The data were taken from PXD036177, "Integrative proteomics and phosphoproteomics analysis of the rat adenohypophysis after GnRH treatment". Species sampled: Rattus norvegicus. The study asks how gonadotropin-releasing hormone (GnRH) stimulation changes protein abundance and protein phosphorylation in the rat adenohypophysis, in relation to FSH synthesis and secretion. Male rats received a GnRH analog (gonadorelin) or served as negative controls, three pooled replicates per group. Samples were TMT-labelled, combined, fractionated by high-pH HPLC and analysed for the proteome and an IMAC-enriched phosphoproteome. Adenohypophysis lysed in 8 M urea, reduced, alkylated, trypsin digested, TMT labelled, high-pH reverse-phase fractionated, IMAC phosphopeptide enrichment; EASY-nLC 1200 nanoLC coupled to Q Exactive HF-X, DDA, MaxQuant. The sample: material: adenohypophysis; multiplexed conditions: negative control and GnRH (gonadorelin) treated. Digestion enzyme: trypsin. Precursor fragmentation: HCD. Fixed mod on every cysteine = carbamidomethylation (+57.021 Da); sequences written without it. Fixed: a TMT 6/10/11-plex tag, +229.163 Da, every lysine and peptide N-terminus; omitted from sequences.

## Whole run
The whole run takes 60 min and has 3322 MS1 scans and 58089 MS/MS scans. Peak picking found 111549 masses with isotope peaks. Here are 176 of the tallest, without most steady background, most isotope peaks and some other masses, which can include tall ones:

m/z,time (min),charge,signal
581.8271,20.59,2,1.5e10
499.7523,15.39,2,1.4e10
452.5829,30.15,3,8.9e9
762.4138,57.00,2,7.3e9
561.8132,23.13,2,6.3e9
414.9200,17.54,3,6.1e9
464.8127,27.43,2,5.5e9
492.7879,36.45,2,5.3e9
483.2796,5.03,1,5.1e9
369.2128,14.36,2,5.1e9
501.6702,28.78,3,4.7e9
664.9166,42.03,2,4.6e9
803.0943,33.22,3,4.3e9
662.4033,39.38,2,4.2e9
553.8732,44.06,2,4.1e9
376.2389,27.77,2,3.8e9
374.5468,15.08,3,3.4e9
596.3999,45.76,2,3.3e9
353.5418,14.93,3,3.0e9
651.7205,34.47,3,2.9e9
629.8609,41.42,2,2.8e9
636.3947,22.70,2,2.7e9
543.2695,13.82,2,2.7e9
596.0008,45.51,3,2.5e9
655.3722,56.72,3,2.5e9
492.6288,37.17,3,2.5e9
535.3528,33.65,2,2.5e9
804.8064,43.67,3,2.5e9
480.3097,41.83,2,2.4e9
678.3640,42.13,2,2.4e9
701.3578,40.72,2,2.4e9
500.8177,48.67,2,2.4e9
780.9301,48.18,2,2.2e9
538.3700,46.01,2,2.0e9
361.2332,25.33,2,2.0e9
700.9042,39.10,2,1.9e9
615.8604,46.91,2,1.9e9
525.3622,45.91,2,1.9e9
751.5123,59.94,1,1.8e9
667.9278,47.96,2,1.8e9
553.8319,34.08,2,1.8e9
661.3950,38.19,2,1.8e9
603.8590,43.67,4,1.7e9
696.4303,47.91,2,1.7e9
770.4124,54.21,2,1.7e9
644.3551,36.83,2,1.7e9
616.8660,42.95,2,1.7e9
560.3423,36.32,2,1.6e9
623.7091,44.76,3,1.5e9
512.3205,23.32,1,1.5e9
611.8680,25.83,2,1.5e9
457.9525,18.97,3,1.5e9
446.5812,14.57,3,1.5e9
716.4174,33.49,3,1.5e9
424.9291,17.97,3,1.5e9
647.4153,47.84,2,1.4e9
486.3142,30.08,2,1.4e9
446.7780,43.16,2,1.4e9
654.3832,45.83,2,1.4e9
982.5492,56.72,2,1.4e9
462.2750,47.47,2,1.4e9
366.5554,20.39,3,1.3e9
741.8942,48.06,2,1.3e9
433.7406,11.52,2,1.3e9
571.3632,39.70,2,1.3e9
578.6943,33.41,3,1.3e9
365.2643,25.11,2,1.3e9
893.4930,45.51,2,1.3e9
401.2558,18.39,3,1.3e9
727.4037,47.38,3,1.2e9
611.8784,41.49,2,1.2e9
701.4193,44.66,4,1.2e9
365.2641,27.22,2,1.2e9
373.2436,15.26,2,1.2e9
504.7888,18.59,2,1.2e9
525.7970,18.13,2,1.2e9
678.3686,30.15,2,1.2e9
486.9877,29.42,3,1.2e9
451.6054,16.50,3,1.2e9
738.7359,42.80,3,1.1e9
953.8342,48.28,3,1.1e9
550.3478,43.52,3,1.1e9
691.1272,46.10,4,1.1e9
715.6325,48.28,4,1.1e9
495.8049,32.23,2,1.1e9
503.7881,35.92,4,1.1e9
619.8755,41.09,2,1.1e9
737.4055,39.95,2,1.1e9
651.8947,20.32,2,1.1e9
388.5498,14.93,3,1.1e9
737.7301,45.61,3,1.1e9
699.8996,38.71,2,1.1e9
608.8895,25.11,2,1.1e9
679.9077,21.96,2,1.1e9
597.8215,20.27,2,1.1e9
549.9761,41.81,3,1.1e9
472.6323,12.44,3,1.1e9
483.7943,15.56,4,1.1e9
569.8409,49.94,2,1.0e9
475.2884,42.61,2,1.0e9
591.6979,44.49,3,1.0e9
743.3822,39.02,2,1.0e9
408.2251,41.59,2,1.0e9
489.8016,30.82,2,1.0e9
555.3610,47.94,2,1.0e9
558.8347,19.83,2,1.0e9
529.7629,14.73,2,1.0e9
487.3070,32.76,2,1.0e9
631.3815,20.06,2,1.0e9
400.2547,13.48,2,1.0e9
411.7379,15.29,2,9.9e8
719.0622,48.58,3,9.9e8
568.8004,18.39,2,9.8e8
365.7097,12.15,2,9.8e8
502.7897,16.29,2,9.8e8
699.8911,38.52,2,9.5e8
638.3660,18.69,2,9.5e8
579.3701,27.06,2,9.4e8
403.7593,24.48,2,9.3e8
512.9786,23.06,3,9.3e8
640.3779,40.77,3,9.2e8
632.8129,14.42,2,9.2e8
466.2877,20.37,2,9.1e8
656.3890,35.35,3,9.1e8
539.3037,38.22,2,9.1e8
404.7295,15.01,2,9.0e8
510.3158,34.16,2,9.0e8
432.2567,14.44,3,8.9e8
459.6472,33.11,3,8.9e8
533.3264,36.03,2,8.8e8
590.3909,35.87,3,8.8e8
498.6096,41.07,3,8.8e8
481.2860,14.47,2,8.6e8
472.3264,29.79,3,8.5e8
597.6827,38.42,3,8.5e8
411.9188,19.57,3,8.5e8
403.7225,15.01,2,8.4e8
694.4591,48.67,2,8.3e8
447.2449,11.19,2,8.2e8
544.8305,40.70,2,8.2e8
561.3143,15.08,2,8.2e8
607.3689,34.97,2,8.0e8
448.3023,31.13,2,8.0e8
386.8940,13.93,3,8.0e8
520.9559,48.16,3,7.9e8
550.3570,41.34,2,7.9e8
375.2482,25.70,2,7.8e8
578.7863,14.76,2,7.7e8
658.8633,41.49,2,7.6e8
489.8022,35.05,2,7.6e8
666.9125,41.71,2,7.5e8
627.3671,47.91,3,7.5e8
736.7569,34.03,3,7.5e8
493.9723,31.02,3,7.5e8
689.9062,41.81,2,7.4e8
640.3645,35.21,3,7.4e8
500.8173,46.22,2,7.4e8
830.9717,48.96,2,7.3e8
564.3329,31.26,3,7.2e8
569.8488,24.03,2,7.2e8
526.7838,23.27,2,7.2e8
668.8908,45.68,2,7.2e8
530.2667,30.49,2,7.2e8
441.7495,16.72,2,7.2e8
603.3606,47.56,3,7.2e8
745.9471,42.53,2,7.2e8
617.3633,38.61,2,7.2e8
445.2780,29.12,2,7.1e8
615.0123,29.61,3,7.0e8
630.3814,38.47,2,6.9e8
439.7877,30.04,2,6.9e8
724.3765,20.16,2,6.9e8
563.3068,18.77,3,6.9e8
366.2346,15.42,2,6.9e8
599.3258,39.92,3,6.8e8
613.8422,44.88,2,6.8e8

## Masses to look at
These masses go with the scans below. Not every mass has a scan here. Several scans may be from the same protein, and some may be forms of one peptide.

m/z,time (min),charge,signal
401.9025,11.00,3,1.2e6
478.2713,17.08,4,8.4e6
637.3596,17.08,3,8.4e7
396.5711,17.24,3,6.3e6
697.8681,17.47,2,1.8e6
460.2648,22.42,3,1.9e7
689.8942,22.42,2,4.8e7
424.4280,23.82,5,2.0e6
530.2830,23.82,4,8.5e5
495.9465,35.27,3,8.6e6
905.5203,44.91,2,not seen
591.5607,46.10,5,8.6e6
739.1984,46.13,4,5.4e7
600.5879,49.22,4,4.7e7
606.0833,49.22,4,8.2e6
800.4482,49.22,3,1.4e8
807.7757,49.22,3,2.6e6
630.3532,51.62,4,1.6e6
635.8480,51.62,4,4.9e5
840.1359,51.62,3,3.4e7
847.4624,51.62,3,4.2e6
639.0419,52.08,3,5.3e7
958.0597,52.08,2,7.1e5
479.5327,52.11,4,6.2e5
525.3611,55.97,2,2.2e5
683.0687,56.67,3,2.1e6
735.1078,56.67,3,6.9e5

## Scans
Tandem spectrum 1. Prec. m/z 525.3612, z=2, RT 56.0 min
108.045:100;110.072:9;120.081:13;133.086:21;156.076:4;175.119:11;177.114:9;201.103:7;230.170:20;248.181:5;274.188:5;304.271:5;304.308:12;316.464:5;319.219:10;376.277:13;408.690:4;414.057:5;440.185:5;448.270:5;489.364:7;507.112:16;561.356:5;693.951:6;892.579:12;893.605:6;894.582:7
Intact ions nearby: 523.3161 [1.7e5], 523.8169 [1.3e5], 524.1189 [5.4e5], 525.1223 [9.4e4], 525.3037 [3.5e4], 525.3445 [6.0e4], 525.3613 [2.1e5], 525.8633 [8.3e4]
Ion assignments: -
Peptide matches: not identified

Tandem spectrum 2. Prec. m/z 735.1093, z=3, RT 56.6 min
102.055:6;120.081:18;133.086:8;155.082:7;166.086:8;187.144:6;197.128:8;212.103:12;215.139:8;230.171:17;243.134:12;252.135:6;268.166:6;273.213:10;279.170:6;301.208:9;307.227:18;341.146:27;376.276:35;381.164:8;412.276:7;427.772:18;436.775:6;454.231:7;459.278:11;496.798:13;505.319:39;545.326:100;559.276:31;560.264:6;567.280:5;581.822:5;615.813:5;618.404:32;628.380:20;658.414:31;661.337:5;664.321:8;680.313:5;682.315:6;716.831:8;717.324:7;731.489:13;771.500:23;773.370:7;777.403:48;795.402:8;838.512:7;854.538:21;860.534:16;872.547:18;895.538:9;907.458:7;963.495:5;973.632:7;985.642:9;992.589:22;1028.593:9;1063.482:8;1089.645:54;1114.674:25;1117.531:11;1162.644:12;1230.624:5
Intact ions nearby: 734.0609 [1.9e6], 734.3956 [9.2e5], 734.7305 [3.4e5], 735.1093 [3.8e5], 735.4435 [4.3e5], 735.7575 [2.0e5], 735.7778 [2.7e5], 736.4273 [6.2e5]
Ion assignments:
  102.055 immonium E
  120.081 immonium F
  155.082 PG internal
  187.144 LT-CO internal
  197.128 LT-H2O internal
  215.139 LT internal
  230.171 cleaved tag
  243.134 LE internal
  252.135 PPG internal
  268.166 GPL internal
  273.213 a1
  301.208 b1
  496.798 y10^2+
  545.326 b3
  628.380 y6
  658.414 b4
  771.500 b5
  838.512 y8
  854.538 b6-H2O
  872.547 b6
  895.538 y9
  985.642 b7
  992.589 y10
  1089.645 y11
  1114.674 b8
Peptide matches:
1. APFLLTLEPPGPLPLVSGR (confidence 99%)

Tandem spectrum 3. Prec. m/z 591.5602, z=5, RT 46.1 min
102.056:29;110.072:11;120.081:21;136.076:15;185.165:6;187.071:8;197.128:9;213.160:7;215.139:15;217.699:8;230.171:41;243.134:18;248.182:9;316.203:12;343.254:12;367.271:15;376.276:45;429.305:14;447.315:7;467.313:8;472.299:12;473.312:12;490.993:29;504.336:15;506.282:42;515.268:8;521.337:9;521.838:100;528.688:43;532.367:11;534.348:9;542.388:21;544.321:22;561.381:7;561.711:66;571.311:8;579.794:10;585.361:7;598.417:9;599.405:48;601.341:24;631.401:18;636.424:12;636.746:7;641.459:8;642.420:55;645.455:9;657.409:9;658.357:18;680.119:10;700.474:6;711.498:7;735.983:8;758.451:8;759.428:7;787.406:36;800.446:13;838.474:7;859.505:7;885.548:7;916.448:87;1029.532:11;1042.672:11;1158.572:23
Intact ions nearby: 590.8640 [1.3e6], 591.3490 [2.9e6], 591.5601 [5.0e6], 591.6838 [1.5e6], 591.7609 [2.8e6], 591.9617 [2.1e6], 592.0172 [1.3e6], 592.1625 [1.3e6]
Ion assignments:
  102.056 immonium E
  185.165 IV-CO internal
  187.071 EG internal
  213.160 IV internal
  215.139 IE-CO internal
  230.171 cleaved tag
  243.134 IE internal
  367.271 y2^2+
  376.276 y1
  429.305 AK internal
  467.313 y6^3+
  472.299 b2
  473.312 y4^2+
  490.993 y7^3+
  521.838 y5^2+
  528.688 y8^3+
  542.388 LAK internal
  561.711 y9^3+
  599.405 y10^3+
  601.341 b3
  641.459 VLAK internal
  642.420 y11^3+
  658.357 b4
  680.119 y12^3+
  700.474 y6^2+
  735.983 y7^2+
  787.406 b5
  916.448 b6
  1029.532 b7
  1042.672 y5
  1158.572 b8
Peptide matches:
1. EIEGEEIEIVLAKPPDKK (confidence 99%)

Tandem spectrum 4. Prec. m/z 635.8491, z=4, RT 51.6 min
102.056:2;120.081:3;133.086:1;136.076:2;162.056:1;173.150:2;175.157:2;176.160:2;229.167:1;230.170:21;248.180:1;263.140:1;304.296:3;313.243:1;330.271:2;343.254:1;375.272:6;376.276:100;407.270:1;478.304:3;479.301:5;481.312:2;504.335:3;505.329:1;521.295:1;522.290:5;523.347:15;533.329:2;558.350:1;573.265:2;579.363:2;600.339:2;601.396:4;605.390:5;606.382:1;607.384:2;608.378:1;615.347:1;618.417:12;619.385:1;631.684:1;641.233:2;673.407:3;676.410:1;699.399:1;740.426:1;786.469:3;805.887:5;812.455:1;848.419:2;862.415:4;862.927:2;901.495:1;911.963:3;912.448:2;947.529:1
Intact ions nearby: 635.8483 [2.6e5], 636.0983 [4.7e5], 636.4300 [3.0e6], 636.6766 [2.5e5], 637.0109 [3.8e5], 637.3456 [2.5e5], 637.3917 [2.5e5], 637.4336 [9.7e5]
Ion assignments:
  102.056 immonium E
  230.170 cleaved tag
  343.254 b1
  376.276 y1
  504.335 y2
  558.350 b4
  605.390 y3
  619.385 y9^2+
  740.426 y11^2+
  786.469 b6
  901.495 b7
Peptide matches:
1. LGGTIDDCELVEGLVLTQK and a sodium ion in place of a proton (+21.982 Da), position not fixed by the fragments (confidence 40%)

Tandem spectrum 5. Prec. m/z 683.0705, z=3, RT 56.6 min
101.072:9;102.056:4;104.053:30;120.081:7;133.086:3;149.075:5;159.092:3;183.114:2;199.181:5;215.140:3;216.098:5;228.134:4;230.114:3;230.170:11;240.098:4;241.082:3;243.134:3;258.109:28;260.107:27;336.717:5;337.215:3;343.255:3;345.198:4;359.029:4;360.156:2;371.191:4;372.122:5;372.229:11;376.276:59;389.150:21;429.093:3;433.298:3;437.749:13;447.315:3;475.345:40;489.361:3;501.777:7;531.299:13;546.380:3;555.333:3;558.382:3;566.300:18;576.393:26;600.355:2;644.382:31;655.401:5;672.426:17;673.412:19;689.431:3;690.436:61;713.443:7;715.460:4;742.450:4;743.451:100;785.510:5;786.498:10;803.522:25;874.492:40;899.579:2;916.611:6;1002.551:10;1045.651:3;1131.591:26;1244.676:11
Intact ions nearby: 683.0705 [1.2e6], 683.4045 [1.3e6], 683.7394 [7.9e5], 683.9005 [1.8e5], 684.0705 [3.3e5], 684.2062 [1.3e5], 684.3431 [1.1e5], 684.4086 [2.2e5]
Ion assignments:
  101.072 immonium Q
  102.056 immonium E
  104.053 immonium M
  215.140 EL-CO internal
  216.098 NT internal
  228.134 IN internal
  230.114 QE-CO internal
  230.170 cleaved tag
  240.098 QE-H2O internal
  243.134 EL internal
  258.109 QE internal
  260.107 MQ internal
  336.717 y4-H2O^2+
  371.191 QEL internal
  376.276 y1
  389.150 MQE internal
  475.345 y2
  531.299 b3
  558.382 y3-H2O
  576.393 y3
  644.382 b4
  672.426 y4-H2O
  673.412 y4-NH3
  690.436 y4
  715.460 a5
  743.451 b5
  785.510 y5-H2O
  786.498 y5-NH3
  803.522 y5
  874.492 b6
  899.579 y6-NH3
  916.611 y6
  1002.551 b7
  1045.651 y7
  1131.591 b8
  1244.676 b9
Peptide matches:
1. SVDLVMQELINTVK (confidence 99%)

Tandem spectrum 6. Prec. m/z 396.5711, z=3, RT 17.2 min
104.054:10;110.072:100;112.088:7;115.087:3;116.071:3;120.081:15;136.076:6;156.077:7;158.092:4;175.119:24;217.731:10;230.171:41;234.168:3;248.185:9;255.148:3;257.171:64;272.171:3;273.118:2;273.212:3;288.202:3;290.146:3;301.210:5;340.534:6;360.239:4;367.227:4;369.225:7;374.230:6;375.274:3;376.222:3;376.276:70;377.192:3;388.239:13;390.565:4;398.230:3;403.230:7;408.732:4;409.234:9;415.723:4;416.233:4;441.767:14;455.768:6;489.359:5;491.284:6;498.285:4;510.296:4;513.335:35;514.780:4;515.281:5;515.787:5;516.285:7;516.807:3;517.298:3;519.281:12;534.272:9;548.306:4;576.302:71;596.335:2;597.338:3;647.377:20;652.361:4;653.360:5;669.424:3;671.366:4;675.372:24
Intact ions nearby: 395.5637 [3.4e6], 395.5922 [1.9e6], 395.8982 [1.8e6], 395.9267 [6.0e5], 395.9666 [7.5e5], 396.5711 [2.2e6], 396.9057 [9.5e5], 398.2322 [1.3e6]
Ion assignments:
  104.054 immonium M
  110.072 immonium H
  230.171 cleaved tag
  257.171 y2^2+
  273.212 a1
  301.210 b1
  376.276 y1
  388.239 b2
  390.565 prec-H2O^3+
  491.284 a3
  513.335 y2
  519.281 b3
  548.306 a4
  576.302 b4
  647.377 a5
  669.424 y4
  675.372 b5
Peptide matches:
1. ASMGVHK (confidence 99%)

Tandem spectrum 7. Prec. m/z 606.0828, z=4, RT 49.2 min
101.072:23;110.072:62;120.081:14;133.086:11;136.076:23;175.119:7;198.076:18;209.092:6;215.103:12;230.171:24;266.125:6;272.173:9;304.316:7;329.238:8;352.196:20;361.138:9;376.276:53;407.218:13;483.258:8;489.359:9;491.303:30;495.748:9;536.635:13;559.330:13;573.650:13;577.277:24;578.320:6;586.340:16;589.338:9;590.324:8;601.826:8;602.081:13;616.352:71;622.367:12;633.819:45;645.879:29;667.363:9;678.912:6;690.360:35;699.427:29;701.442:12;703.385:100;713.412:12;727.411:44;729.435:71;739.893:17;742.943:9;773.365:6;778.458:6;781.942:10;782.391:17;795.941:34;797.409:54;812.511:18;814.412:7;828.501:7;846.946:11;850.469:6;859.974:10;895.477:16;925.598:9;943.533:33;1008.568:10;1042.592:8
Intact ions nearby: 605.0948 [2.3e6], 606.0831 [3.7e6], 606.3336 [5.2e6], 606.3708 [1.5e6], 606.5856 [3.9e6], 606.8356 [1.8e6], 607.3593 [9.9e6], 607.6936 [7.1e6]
Ion assignments: -
Peptide matches: none found

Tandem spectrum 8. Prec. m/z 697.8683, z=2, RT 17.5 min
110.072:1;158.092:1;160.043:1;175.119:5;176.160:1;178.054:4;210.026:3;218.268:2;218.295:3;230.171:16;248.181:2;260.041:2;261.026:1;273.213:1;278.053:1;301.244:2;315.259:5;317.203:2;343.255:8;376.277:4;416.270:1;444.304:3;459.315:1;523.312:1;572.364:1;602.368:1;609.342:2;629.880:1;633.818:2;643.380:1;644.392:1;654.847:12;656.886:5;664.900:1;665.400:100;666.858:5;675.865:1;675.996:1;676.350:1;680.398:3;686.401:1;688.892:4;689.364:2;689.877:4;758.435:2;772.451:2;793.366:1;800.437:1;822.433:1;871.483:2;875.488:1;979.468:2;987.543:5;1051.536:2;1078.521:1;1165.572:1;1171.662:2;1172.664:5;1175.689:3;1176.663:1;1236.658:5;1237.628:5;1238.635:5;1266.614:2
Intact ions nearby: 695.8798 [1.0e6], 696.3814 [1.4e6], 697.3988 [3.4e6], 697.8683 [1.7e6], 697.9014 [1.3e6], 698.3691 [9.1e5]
Ion assignments:
  158.092 y1-NH3
  175.119 y1
  230.171 cleaved tag
  317.203 b1
  416.270 b2
  602.368 b4
  689.364 prec-NH3^2+
  793.366 y7
  875.488 b7
  979.468 y9
  1078.521 y10
Peptide matches:
1. SVSVTTAGQCR (confidence 90%)
Looks chimeric with: ITQNNAM[+15.9949]K/2 at m/z 697.40, with y1 376.277, b2 444.304, y2 523.312, b3 572.364, b4 686.401, y5 822.433, b6 871.483, y7 1051.536

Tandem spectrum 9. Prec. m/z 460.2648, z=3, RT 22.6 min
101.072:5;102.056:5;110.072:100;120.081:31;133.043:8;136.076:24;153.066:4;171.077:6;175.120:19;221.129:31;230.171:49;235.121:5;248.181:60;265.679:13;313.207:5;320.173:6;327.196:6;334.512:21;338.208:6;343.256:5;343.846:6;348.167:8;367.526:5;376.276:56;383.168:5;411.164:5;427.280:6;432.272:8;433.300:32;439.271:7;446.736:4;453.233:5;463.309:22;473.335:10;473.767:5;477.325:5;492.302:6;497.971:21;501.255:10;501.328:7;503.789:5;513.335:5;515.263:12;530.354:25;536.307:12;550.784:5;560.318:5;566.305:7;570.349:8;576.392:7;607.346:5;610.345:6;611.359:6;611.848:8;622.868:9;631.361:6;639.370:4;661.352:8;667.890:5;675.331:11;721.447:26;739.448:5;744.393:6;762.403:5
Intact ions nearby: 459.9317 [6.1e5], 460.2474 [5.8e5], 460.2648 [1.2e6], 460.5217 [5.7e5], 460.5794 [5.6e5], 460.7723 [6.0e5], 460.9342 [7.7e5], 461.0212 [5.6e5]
Ion assignments:
  133.043 immonium C(cam)
  230.171 cleaved tag
  265.679 y3^2+
  343.256 b1
  376.276 y1
  433.300 y2
  473.335 a3
  501.328 b3
  530.354 y3
  661.352 b4
  744.393 b5-H2O
  762.403 b5
Peptide matches:
1. ITGCTSPGK (confidence 99%)

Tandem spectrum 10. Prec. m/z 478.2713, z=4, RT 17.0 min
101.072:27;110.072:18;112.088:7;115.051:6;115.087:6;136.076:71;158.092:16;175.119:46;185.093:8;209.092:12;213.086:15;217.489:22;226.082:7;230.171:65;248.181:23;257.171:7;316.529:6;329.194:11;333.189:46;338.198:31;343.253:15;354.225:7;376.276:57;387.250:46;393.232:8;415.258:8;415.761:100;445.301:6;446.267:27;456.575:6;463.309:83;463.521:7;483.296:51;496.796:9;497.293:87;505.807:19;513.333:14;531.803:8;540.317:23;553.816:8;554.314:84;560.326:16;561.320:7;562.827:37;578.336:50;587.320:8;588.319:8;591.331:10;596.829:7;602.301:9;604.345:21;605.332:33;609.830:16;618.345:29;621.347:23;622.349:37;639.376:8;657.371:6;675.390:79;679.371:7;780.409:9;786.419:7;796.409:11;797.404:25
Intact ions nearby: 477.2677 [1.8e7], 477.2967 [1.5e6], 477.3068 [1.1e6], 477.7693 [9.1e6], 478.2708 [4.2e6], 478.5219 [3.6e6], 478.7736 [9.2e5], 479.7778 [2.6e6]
Ion assignments:
  101.072 immonium Q
  136.076 immonium Y
  185.093 PD-CO internal
  213.086 PD internal
  230.171 cleaved tag
  329.194 y4-H2O^2+
  338.198 y4^2+
  376.276 y1
  387.250 b3^2+
  415.761 b4^2+
  445.301 y2-H2O
  463.309 y2
  497.293 b5^2+
  554.314 b6^2+
  560.326 y3-H2O
  578.336 y3
  609.830 b7-NH3^2+
  618.345 b7^2+
  675.390 y4
  786.419 y5-NH3
Peptide matches:
1. KADGYNQPDSK (confidence 99%)

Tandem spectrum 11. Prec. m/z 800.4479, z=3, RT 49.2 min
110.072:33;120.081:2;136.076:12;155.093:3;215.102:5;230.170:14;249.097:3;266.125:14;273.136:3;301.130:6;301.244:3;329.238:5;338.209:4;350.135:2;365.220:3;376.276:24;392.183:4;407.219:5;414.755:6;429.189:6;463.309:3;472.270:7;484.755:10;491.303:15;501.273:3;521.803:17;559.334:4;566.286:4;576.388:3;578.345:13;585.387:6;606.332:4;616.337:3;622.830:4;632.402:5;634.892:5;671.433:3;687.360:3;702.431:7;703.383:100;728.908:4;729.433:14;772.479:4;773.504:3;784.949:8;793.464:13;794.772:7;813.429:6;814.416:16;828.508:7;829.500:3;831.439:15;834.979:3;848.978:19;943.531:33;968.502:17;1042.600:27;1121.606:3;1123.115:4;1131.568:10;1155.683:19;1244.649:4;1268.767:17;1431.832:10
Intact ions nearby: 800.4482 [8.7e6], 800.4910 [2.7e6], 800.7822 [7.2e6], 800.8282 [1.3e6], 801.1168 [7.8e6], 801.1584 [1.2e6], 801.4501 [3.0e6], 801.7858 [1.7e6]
Ion assignments:
  110.072 immonium H
  136.076 immonium Y
  215.102 VD internal
  230.170 cleaved tag
  266.125 HQ internal
  273.136 YH-CO internal
  301.130 YH internal
  301.244 a1
  329.238 b1
  376.276 y1
  407.219 y5-H2O^2+
  429.189 YHQ internal
  484.755 y6^2+
  491.303 y2
  559.334 b3
  566.286 y7^2+
  606.332 y3
  622.830 y8^2+
  703.383 y4
  728.908 y10^2+
  729.433 b5
  784.949 b12^2+
  794.772 prec-NH3^3+
  813.429 y5-H2O
  814.416 y5-NH3
  828.508 b6
  831.439 y5
  848.978 b13^2+
  943.531 b7
  968.502 y6
  1042.600 b8
  1131.568 y7
  1155.683 b9
  1244.649 y8
  1268.767 b10
  1431.832 b11
Peptide matches:
1. VTEGLVDVILYHQPDDK (confidence 99%)

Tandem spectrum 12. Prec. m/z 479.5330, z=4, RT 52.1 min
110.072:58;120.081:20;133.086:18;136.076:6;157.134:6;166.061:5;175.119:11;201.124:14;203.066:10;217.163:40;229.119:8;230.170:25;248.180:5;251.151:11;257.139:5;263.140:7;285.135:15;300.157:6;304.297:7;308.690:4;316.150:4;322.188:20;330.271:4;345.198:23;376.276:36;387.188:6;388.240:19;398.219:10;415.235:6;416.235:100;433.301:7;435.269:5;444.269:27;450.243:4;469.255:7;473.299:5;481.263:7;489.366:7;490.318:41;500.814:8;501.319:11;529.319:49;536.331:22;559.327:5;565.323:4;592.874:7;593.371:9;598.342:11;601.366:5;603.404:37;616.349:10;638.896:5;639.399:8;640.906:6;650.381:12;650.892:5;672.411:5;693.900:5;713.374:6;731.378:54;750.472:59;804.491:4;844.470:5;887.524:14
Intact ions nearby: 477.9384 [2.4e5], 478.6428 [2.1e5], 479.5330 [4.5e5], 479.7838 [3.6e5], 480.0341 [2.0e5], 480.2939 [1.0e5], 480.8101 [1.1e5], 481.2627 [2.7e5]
Ion assignments:
  110.072 immonium H
  120.081 immonium F
  201.124 LS internal
  203.066 SD internal
  229.119 DL internal
  230.170 cleaved tag
  251.151 LH internal
  257.139 HF-CO internal
  285.135 HF internal
  300.157 DLA internal
  316.150 LSD internal
  322.188 ALH internal
  345.198 b1
  376.276 y1
  387.188 ALSD internal
  388.240 a2
  398.219 LHF internal
  416.235 b2
  435.269 LALH internal
  444.269 y5^2+
  469.255 ALHF internal
  490.318 y2
  500.814 y6^2+
  501.319 a3
  529.319 b3
  536.331 y7^2+
  592.874 y8^2+
  593.371 y8^2+ 13C
  598.342 b4-H2O
  603.404 y3
  616.349 b4
  650.381 y9^2+
  693.900 y10^2+
  713.374 b5-H2O
  731.378 b5
  750.472 y4
  844.470 b6
  887.524 y5
Peptide matches:
1. DALSDLALHFLNK (confidence 99%)

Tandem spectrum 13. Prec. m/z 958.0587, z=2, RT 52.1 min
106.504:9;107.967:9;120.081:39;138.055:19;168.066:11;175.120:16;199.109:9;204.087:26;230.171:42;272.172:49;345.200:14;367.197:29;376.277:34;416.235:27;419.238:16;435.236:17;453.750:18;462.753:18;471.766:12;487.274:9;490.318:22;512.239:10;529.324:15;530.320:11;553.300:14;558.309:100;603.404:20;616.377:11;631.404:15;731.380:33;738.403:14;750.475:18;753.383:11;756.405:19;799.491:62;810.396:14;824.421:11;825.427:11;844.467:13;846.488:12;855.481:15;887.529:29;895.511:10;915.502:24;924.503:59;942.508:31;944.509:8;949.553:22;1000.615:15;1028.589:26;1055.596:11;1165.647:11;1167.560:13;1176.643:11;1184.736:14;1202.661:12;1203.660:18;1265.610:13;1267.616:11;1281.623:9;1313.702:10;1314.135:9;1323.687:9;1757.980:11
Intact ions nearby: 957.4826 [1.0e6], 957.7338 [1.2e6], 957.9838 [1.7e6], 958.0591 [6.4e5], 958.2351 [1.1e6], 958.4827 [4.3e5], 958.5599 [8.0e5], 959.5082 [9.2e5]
The same neutral mass as scan 12, at another charge and at about the same time. Recurring here: that scan's b3, b5, b6, y1, y2, y3, y4 and y5.
Ion assignments:
  120.081 immonium F
  230.171 cleaved tag
  345.200 b1
  376.277 y1
  416.235 b2
  490.318 y2
  529.324 b3
  603.404 y3
  731.380 b5
  750.475 y4
  844.467 b6
  887.529 y5
  915.502 b7
  949.553 prec-NH3^2+
  1000.615 y6
  1028.589 b8
  1165.647 b9
  1184.736 y8
Peptide matches:
1. DALSDLALHFLNK (confidence 99%)

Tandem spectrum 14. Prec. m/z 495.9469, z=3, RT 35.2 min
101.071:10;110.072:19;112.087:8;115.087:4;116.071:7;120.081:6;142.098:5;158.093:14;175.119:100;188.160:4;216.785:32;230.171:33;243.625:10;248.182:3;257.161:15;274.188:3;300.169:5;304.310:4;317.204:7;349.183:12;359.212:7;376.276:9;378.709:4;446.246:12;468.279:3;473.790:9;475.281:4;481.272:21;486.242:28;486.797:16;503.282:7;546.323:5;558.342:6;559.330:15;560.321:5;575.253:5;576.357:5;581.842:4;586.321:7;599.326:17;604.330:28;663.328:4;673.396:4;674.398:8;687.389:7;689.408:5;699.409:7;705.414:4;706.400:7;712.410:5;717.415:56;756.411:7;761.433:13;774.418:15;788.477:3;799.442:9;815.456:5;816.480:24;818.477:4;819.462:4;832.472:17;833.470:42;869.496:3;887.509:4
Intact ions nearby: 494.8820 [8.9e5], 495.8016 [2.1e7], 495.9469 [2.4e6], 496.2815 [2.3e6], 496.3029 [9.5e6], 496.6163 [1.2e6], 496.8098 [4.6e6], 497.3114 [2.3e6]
Ion assignments:
  101.071 immonium Q
  110.072 immonium H
  112.087 immonium R-NH3
  158.093 y1-NH3
  175.119 y1
  230.171 cleaved tag
  243.625 y4^2+
  300.169 y5^2+
  349.183 y3
  359.212 b1
  446.246 b2
  486.242 y4
  559.330 b3
  560.321 b8-H2O^2+
  599.326 y5
  604.330 b9-NH3^2+
  687.389 b4
  712.410 y6
  756.411 b5-H2O
  774.418 b5
  799.442 y7
  869.496 b6-H2O
  887.509 b6
Peptide matches:
1. ESLQSLLHSSR (confidence 99%)

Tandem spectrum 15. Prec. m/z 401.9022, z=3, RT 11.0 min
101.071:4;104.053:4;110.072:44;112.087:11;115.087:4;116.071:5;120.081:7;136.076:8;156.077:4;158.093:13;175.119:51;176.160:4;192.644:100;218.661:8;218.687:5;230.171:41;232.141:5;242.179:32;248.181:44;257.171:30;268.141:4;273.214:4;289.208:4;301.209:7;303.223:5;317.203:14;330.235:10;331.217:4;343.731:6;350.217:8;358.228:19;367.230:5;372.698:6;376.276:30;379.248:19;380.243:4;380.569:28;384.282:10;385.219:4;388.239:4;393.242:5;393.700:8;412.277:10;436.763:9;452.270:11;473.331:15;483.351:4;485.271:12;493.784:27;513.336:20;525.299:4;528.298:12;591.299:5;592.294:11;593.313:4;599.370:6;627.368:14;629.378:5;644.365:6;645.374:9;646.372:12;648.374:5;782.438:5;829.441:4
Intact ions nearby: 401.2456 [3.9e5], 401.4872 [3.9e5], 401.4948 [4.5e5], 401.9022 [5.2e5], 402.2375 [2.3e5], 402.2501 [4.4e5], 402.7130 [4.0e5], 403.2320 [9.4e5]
Relative to scan 6, the neutral mass is about 15.99 Da heavier. The peaks in common include that scan's b1, b2, y1, y2 and y2^2+. Shifted by that mass: scan 6's b4 to 592.294.
Ion assignments:
  104.053 immonium M
  110.072 immonium H
  230.171 cleaved tag
  257.171 y2^2+
  273.214 a1
  301.209 b1
  376.276 y1
  380.569 prec-CH4SO^3+
  388.239 b2
  513.336 y2
  528.298 b4-CH4SO
  592.294 b4
  627.368 b5-CH4SO
Peptide matches:
1. ASM[+15.9949]GVHK (confidence 99%)

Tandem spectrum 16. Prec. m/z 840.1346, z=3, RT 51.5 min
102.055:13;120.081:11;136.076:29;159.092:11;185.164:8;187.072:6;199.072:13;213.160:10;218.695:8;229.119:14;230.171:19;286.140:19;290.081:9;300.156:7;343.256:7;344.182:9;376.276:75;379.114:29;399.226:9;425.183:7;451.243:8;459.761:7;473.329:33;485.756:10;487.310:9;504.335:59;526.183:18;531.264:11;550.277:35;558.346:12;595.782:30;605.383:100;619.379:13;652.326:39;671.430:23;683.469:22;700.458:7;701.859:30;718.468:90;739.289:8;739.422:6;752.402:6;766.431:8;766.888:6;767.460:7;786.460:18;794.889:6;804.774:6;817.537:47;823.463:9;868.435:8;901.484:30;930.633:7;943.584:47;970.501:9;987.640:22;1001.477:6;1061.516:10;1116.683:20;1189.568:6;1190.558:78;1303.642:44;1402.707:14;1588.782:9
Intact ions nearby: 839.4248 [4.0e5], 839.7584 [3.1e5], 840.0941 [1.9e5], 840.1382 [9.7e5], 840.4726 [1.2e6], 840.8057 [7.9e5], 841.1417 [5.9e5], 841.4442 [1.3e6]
Ion assignments:
  102.055 immonium E
  185.164 LV-CO internal
  187.072 EG internal
  213.160 LV internal
  229.119 ID internal
  230.171 cleaved tag
  286.140 VEG internal
  290.081 CE internal
  300.156 EGL internal
  343.256 b1
  376.276 y1
  399.226 LVEG internal
  487.310 y2-NH3
  504.335 y2
  558.346 b4
  605.383 y3
  671.430 b5
  700.458 y4-H2O
  718.468 y4
  786.460 b6
  817.537 y5
  901.484 b7
  987.640 y7
  1061.516 b8
  1116.683 y8
  1190.558 b9
  1303.642 b10
  1402.707 b11
  1588.782 b13
Peptide matches:
1. LGGTIDDCELVEGLVLTQK (confidence 99%)

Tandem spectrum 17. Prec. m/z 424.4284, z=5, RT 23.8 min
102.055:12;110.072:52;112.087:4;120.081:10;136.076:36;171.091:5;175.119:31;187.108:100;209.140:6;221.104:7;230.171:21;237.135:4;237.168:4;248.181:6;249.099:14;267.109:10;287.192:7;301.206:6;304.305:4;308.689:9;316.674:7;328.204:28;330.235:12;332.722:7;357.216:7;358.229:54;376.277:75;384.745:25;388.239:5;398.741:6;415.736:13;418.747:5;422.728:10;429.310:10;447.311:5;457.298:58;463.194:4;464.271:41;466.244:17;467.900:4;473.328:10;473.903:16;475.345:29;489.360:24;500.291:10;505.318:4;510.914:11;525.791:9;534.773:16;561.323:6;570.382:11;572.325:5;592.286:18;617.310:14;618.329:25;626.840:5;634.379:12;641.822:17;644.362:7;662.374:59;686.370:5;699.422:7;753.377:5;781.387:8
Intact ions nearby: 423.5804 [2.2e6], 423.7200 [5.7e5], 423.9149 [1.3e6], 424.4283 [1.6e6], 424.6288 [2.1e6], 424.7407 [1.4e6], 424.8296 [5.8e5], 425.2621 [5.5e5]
Ion assignments:
  102.055 immonium E
  110.072 immonium H
  112.087 immonium R-NH3
  175.119 y1
  230.171 cleaved tag
  287.192 b1
  330.235 a2
  358.229 b2
  418.747 b6^2+
  422.728 y7^2+
  457.298 b3
  466.244 y8^2+
  473.903 y12^3+
  525.791 b8^2+
  534.773 y9^2+
  570.382 b4
  592.286 y10^2+
  641.822 y11^2+
  699.422 b5
Peptide matches:
1. GAVIEHVDHSGMRPLDR (confidence 99%)

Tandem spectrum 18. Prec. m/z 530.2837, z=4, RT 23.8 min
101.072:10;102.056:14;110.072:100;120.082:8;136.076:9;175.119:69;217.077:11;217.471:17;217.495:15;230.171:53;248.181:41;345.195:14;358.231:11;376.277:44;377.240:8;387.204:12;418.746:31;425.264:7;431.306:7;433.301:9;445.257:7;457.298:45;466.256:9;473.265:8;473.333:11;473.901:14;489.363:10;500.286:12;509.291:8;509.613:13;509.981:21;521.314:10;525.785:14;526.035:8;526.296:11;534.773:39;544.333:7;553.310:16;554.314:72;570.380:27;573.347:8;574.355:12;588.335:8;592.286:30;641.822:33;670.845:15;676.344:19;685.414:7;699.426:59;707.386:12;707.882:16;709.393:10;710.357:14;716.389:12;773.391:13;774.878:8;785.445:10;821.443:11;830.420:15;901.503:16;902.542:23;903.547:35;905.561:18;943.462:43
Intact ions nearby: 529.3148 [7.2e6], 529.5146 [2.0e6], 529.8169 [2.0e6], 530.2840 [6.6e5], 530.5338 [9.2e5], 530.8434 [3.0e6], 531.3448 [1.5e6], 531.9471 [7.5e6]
Same neutral mass as scan 17, at another charge and at about the same time. The peaks in common include that scan's b5, b6^2+, b8^2+, y1, y9^2+, y10^2+, y11^2+ and y12^3+.
Ion assignments:
  102.056 immonium E
  110.072 immonium H
  175.119 y1
  230.171 cleaved tag
  358.231 b2
  418.746 b6^2+
  457.298 b3
  473.901 y12^3+
  500.286 y4
  525.785 b8^2+
  526.035 prec-NH3^4+
  534.773 y9^2+
  570.380 b4
  592.286 y10^2+
  641.822 y11^2+
  699.426 b5
  710.357 y12^2+
  774.878 y13^2+
Peptide matches:
1. GAVIEHVDHSGMRPLDR (confidence 99%)

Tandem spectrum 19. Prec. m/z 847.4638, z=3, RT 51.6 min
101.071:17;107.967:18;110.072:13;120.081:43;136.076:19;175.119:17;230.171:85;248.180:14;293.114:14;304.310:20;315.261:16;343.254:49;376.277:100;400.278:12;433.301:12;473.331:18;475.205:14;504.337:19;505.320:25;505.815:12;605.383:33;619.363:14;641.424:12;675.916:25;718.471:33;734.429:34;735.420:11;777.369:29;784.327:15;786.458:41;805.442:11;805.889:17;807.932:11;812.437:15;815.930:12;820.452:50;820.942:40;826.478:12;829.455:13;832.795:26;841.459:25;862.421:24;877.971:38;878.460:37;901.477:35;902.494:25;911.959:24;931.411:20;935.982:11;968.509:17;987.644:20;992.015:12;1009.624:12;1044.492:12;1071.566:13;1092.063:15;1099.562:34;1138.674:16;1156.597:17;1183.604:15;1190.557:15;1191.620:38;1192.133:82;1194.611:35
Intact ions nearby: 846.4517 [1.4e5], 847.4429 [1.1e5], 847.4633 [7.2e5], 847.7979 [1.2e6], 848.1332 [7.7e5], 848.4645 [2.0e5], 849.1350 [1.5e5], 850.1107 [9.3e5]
Against scan 16, this peptide measures about 21.99 Da heavier. Recurring here: that scan's b6, b7, b9, y1, y2, y3, y4 and y7. Shifted by that mass: scan 16's y8 to 1138.674.
Ion assignments:
  101.071 immonium Q
  230.171 cleaved tag
  315.261 a1
  343.254 b1
  376.277 y1
  400.278 b2
  504.337 y2
  605.383 y3
  619.363 y9^2+
  675.916 y10^2+
  718.471 y4
  786.458 b6
  820.452 y12^2+
  841.459 prec-H2O^3+
  877.971 y13^2+
  901.477 b7
  987.644 y7
  992.015 y15^2+
  1099.562 y18^2+
  1138.674 y8
  1190.557 b9
Peptide matches:
1. LGGTIDDCELVEGLVLTQK, carrying a sodium ion in place of a proton (+21.982 Da) at an undetermined site (confidence 90%)

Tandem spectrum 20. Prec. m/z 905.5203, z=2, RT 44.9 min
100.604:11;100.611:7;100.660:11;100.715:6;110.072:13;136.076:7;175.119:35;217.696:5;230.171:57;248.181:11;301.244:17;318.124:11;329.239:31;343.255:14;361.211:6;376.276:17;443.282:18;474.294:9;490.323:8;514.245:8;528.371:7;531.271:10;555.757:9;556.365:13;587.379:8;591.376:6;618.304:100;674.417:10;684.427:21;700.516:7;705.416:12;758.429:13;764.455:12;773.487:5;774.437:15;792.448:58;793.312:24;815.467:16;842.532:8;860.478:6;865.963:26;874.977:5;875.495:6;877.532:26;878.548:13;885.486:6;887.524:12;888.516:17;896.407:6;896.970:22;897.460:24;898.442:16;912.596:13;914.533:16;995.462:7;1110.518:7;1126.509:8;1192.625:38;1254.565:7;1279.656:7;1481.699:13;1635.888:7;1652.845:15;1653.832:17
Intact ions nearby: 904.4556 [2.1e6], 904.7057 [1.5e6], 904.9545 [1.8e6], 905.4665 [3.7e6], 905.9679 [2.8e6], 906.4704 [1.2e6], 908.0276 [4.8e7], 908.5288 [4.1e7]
Ion assignments: -
Peptide matches: none found

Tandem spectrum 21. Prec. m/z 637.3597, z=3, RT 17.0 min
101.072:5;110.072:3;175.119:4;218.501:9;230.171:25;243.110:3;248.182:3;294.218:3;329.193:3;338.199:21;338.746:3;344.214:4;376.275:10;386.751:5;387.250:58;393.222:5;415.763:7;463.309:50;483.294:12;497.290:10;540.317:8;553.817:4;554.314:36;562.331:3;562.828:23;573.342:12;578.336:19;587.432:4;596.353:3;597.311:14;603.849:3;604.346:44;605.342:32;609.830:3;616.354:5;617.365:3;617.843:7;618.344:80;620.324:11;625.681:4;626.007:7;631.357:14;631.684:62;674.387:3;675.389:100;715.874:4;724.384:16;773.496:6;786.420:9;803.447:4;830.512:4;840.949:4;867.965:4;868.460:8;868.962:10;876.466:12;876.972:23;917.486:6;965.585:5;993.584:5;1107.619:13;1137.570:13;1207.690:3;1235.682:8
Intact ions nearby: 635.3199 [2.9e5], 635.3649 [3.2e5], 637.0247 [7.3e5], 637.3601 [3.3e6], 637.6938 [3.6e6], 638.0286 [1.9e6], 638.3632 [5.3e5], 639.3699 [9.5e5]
The same neutral mass as scan 10, at another charge and at about the same time. Shared peaks include that scan's b5^2+, b6^2+, b7^2+, y1, y2, y3, y4 and y4^2+.
Ion assignments:
  101.072 immonium Q
  230.171 cleaved tag
  243.110 NQ internal
  294.218 b1^2+
  329.193 y4-H2O^2+
  338.199 y4^2+
  376.275 y1
  387.250 b3^2+
  393.222 y5-H2O^2+
  415.763 b4^2+
  463.309 y2
  497.290 b5^2+
  554.314 b6^2+
  578.336 y3
  587.432 b1
  609.830 b7-NH3^2+
  618.344 b7^2+
  631.357 prec-H2O^3+
  631.684 prec-NH3^3+
  675.389 y4
  715.874 b9-NH3^2+
  724.384 b9^2+
  773.496 b3
  786.420 y5-NH3
  803.447 y5
  830.512 b4
  917.486 y6
  965.585 a5
  993.584 b5
  1107.619 b6
  1137.570 y8
  1207.690 a7
  1235.682 b7
Peptide matches:
1. KADGYNQPDSK (confidence 99%)

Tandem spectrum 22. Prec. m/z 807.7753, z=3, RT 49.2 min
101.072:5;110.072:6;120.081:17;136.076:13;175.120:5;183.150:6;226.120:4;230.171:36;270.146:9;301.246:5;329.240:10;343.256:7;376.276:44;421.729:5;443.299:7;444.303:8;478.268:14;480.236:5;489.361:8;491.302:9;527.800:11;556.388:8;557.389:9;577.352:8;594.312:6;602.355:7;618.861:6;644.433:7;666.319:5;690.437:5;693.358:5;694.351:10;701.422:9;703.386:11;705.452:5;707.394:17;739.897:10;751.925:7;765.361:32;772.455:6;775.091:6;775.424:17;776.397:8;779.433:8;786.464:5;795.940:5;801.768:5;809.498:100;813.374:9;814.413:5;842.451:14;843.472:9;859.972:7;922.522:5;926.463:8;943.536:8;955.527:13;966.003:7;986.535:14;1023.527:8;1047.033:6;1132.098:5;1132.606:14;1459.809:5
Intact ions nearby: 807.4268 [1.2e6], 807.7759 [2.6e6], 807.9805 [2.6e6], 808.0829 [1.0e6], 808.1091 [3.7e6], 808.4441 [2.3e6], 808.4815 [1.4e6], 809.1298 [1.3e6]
Ion assignments: -
Peptide matches: no confident match

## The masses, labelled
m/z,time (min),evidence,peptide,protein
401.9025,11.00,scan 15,ASM[+15.9949]GVHK,Fam91a1
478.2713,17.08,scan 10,KADGYNQPDSK,Hnrnpr
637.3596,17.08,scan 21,KADGYNQPDSK,Hnrnpr
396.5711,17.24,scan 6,ASMGVHK,Fam91a1
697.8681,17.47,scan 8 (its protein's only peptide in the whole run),SVSVTTAGQCR,Hip1 (rests on one peptide)
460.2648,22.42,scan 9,ITGCTSPGK,Cct4
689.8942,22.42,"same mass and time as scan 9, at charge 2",ITGCTSPGK,Cct4
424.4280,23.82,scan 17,GAVIEHVDHSGMRPLDR,Tanc1
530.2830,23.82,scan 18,GAVIEHVDHSGMRPLDR,Tanc1
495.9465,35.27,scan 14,ESLQSLLHSSR,Fam91a1
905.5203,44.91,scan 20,unknown,-
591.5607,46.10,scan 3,EIEGEEIEIVLAKPPDKK,Hnrnpr
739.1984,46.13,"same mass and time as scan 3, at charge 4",EIEGEEIEIVLAKPPDKK,Hnrnpr
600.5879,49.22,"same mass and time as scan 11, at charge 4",VTEGLVDVILYHQPDDK,Hnrnpr
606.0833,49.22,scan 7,unknown,-
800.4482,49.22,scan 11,VTEGLVDVILYHQPDDK,Hnrnpr
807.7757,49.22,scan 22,unknown,-
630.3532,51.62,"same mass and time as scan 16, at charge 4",LGGTIDDCELVEGLVLTQK,Cct4
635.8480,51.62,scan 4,LGGTIDDCELVEGLVLTQK with a sodium ion in place of a proton (+21.982 Da) (unlocalised) (only a guess),"Cct4, if the peptide is right"
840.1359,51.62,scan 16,LGGTIDDCELVEGLVLTQK,Cct4
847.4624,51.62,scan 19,LGGTIDDCELVEGLVLTQK with a sodium ion in place of a proton (+21.982 Da) (unlocalised),Cct4
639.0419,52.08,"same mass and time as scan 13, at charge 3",DALSDLALHFLNK,Cct4
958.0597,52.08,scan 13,DALSDLALHFLNK,Cct4
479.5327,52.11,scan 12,DALSDLALHFLNK,Cct4
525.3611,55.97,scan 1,unknown,-
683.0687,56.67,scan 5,SVDLVMQELINTVK,Dnm3
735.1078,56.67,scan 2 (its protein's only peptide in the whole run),APFLLTLEPPGPLPLVSGR,Szt2 (rests on one peptide)

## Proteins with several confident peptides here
- Scans 3, 10, 11 and 21: 3 peptides of Heterogeneous nuclear ribonucleoprotein Q (Hnrnpr, Q566E4). These scans cover residues 269-285, 398-415 and 573-583 of its 632 residues.
- Scans 6, 14 and 15: 2 peptides of Fam91a1 protein (Fam91a1, B2RYP3). These scans cover residues 632-638 and 753-763 of its 838 residues.
- Scans 9, 12, 13, 16 and 19: 3 peptides of T-complex protein 1 subunit delta (Cct4, Q7TPB1). These scans cover residues 214-232, 307-319 and 376-384 of its 539 residues. Scan 4 may belong here too.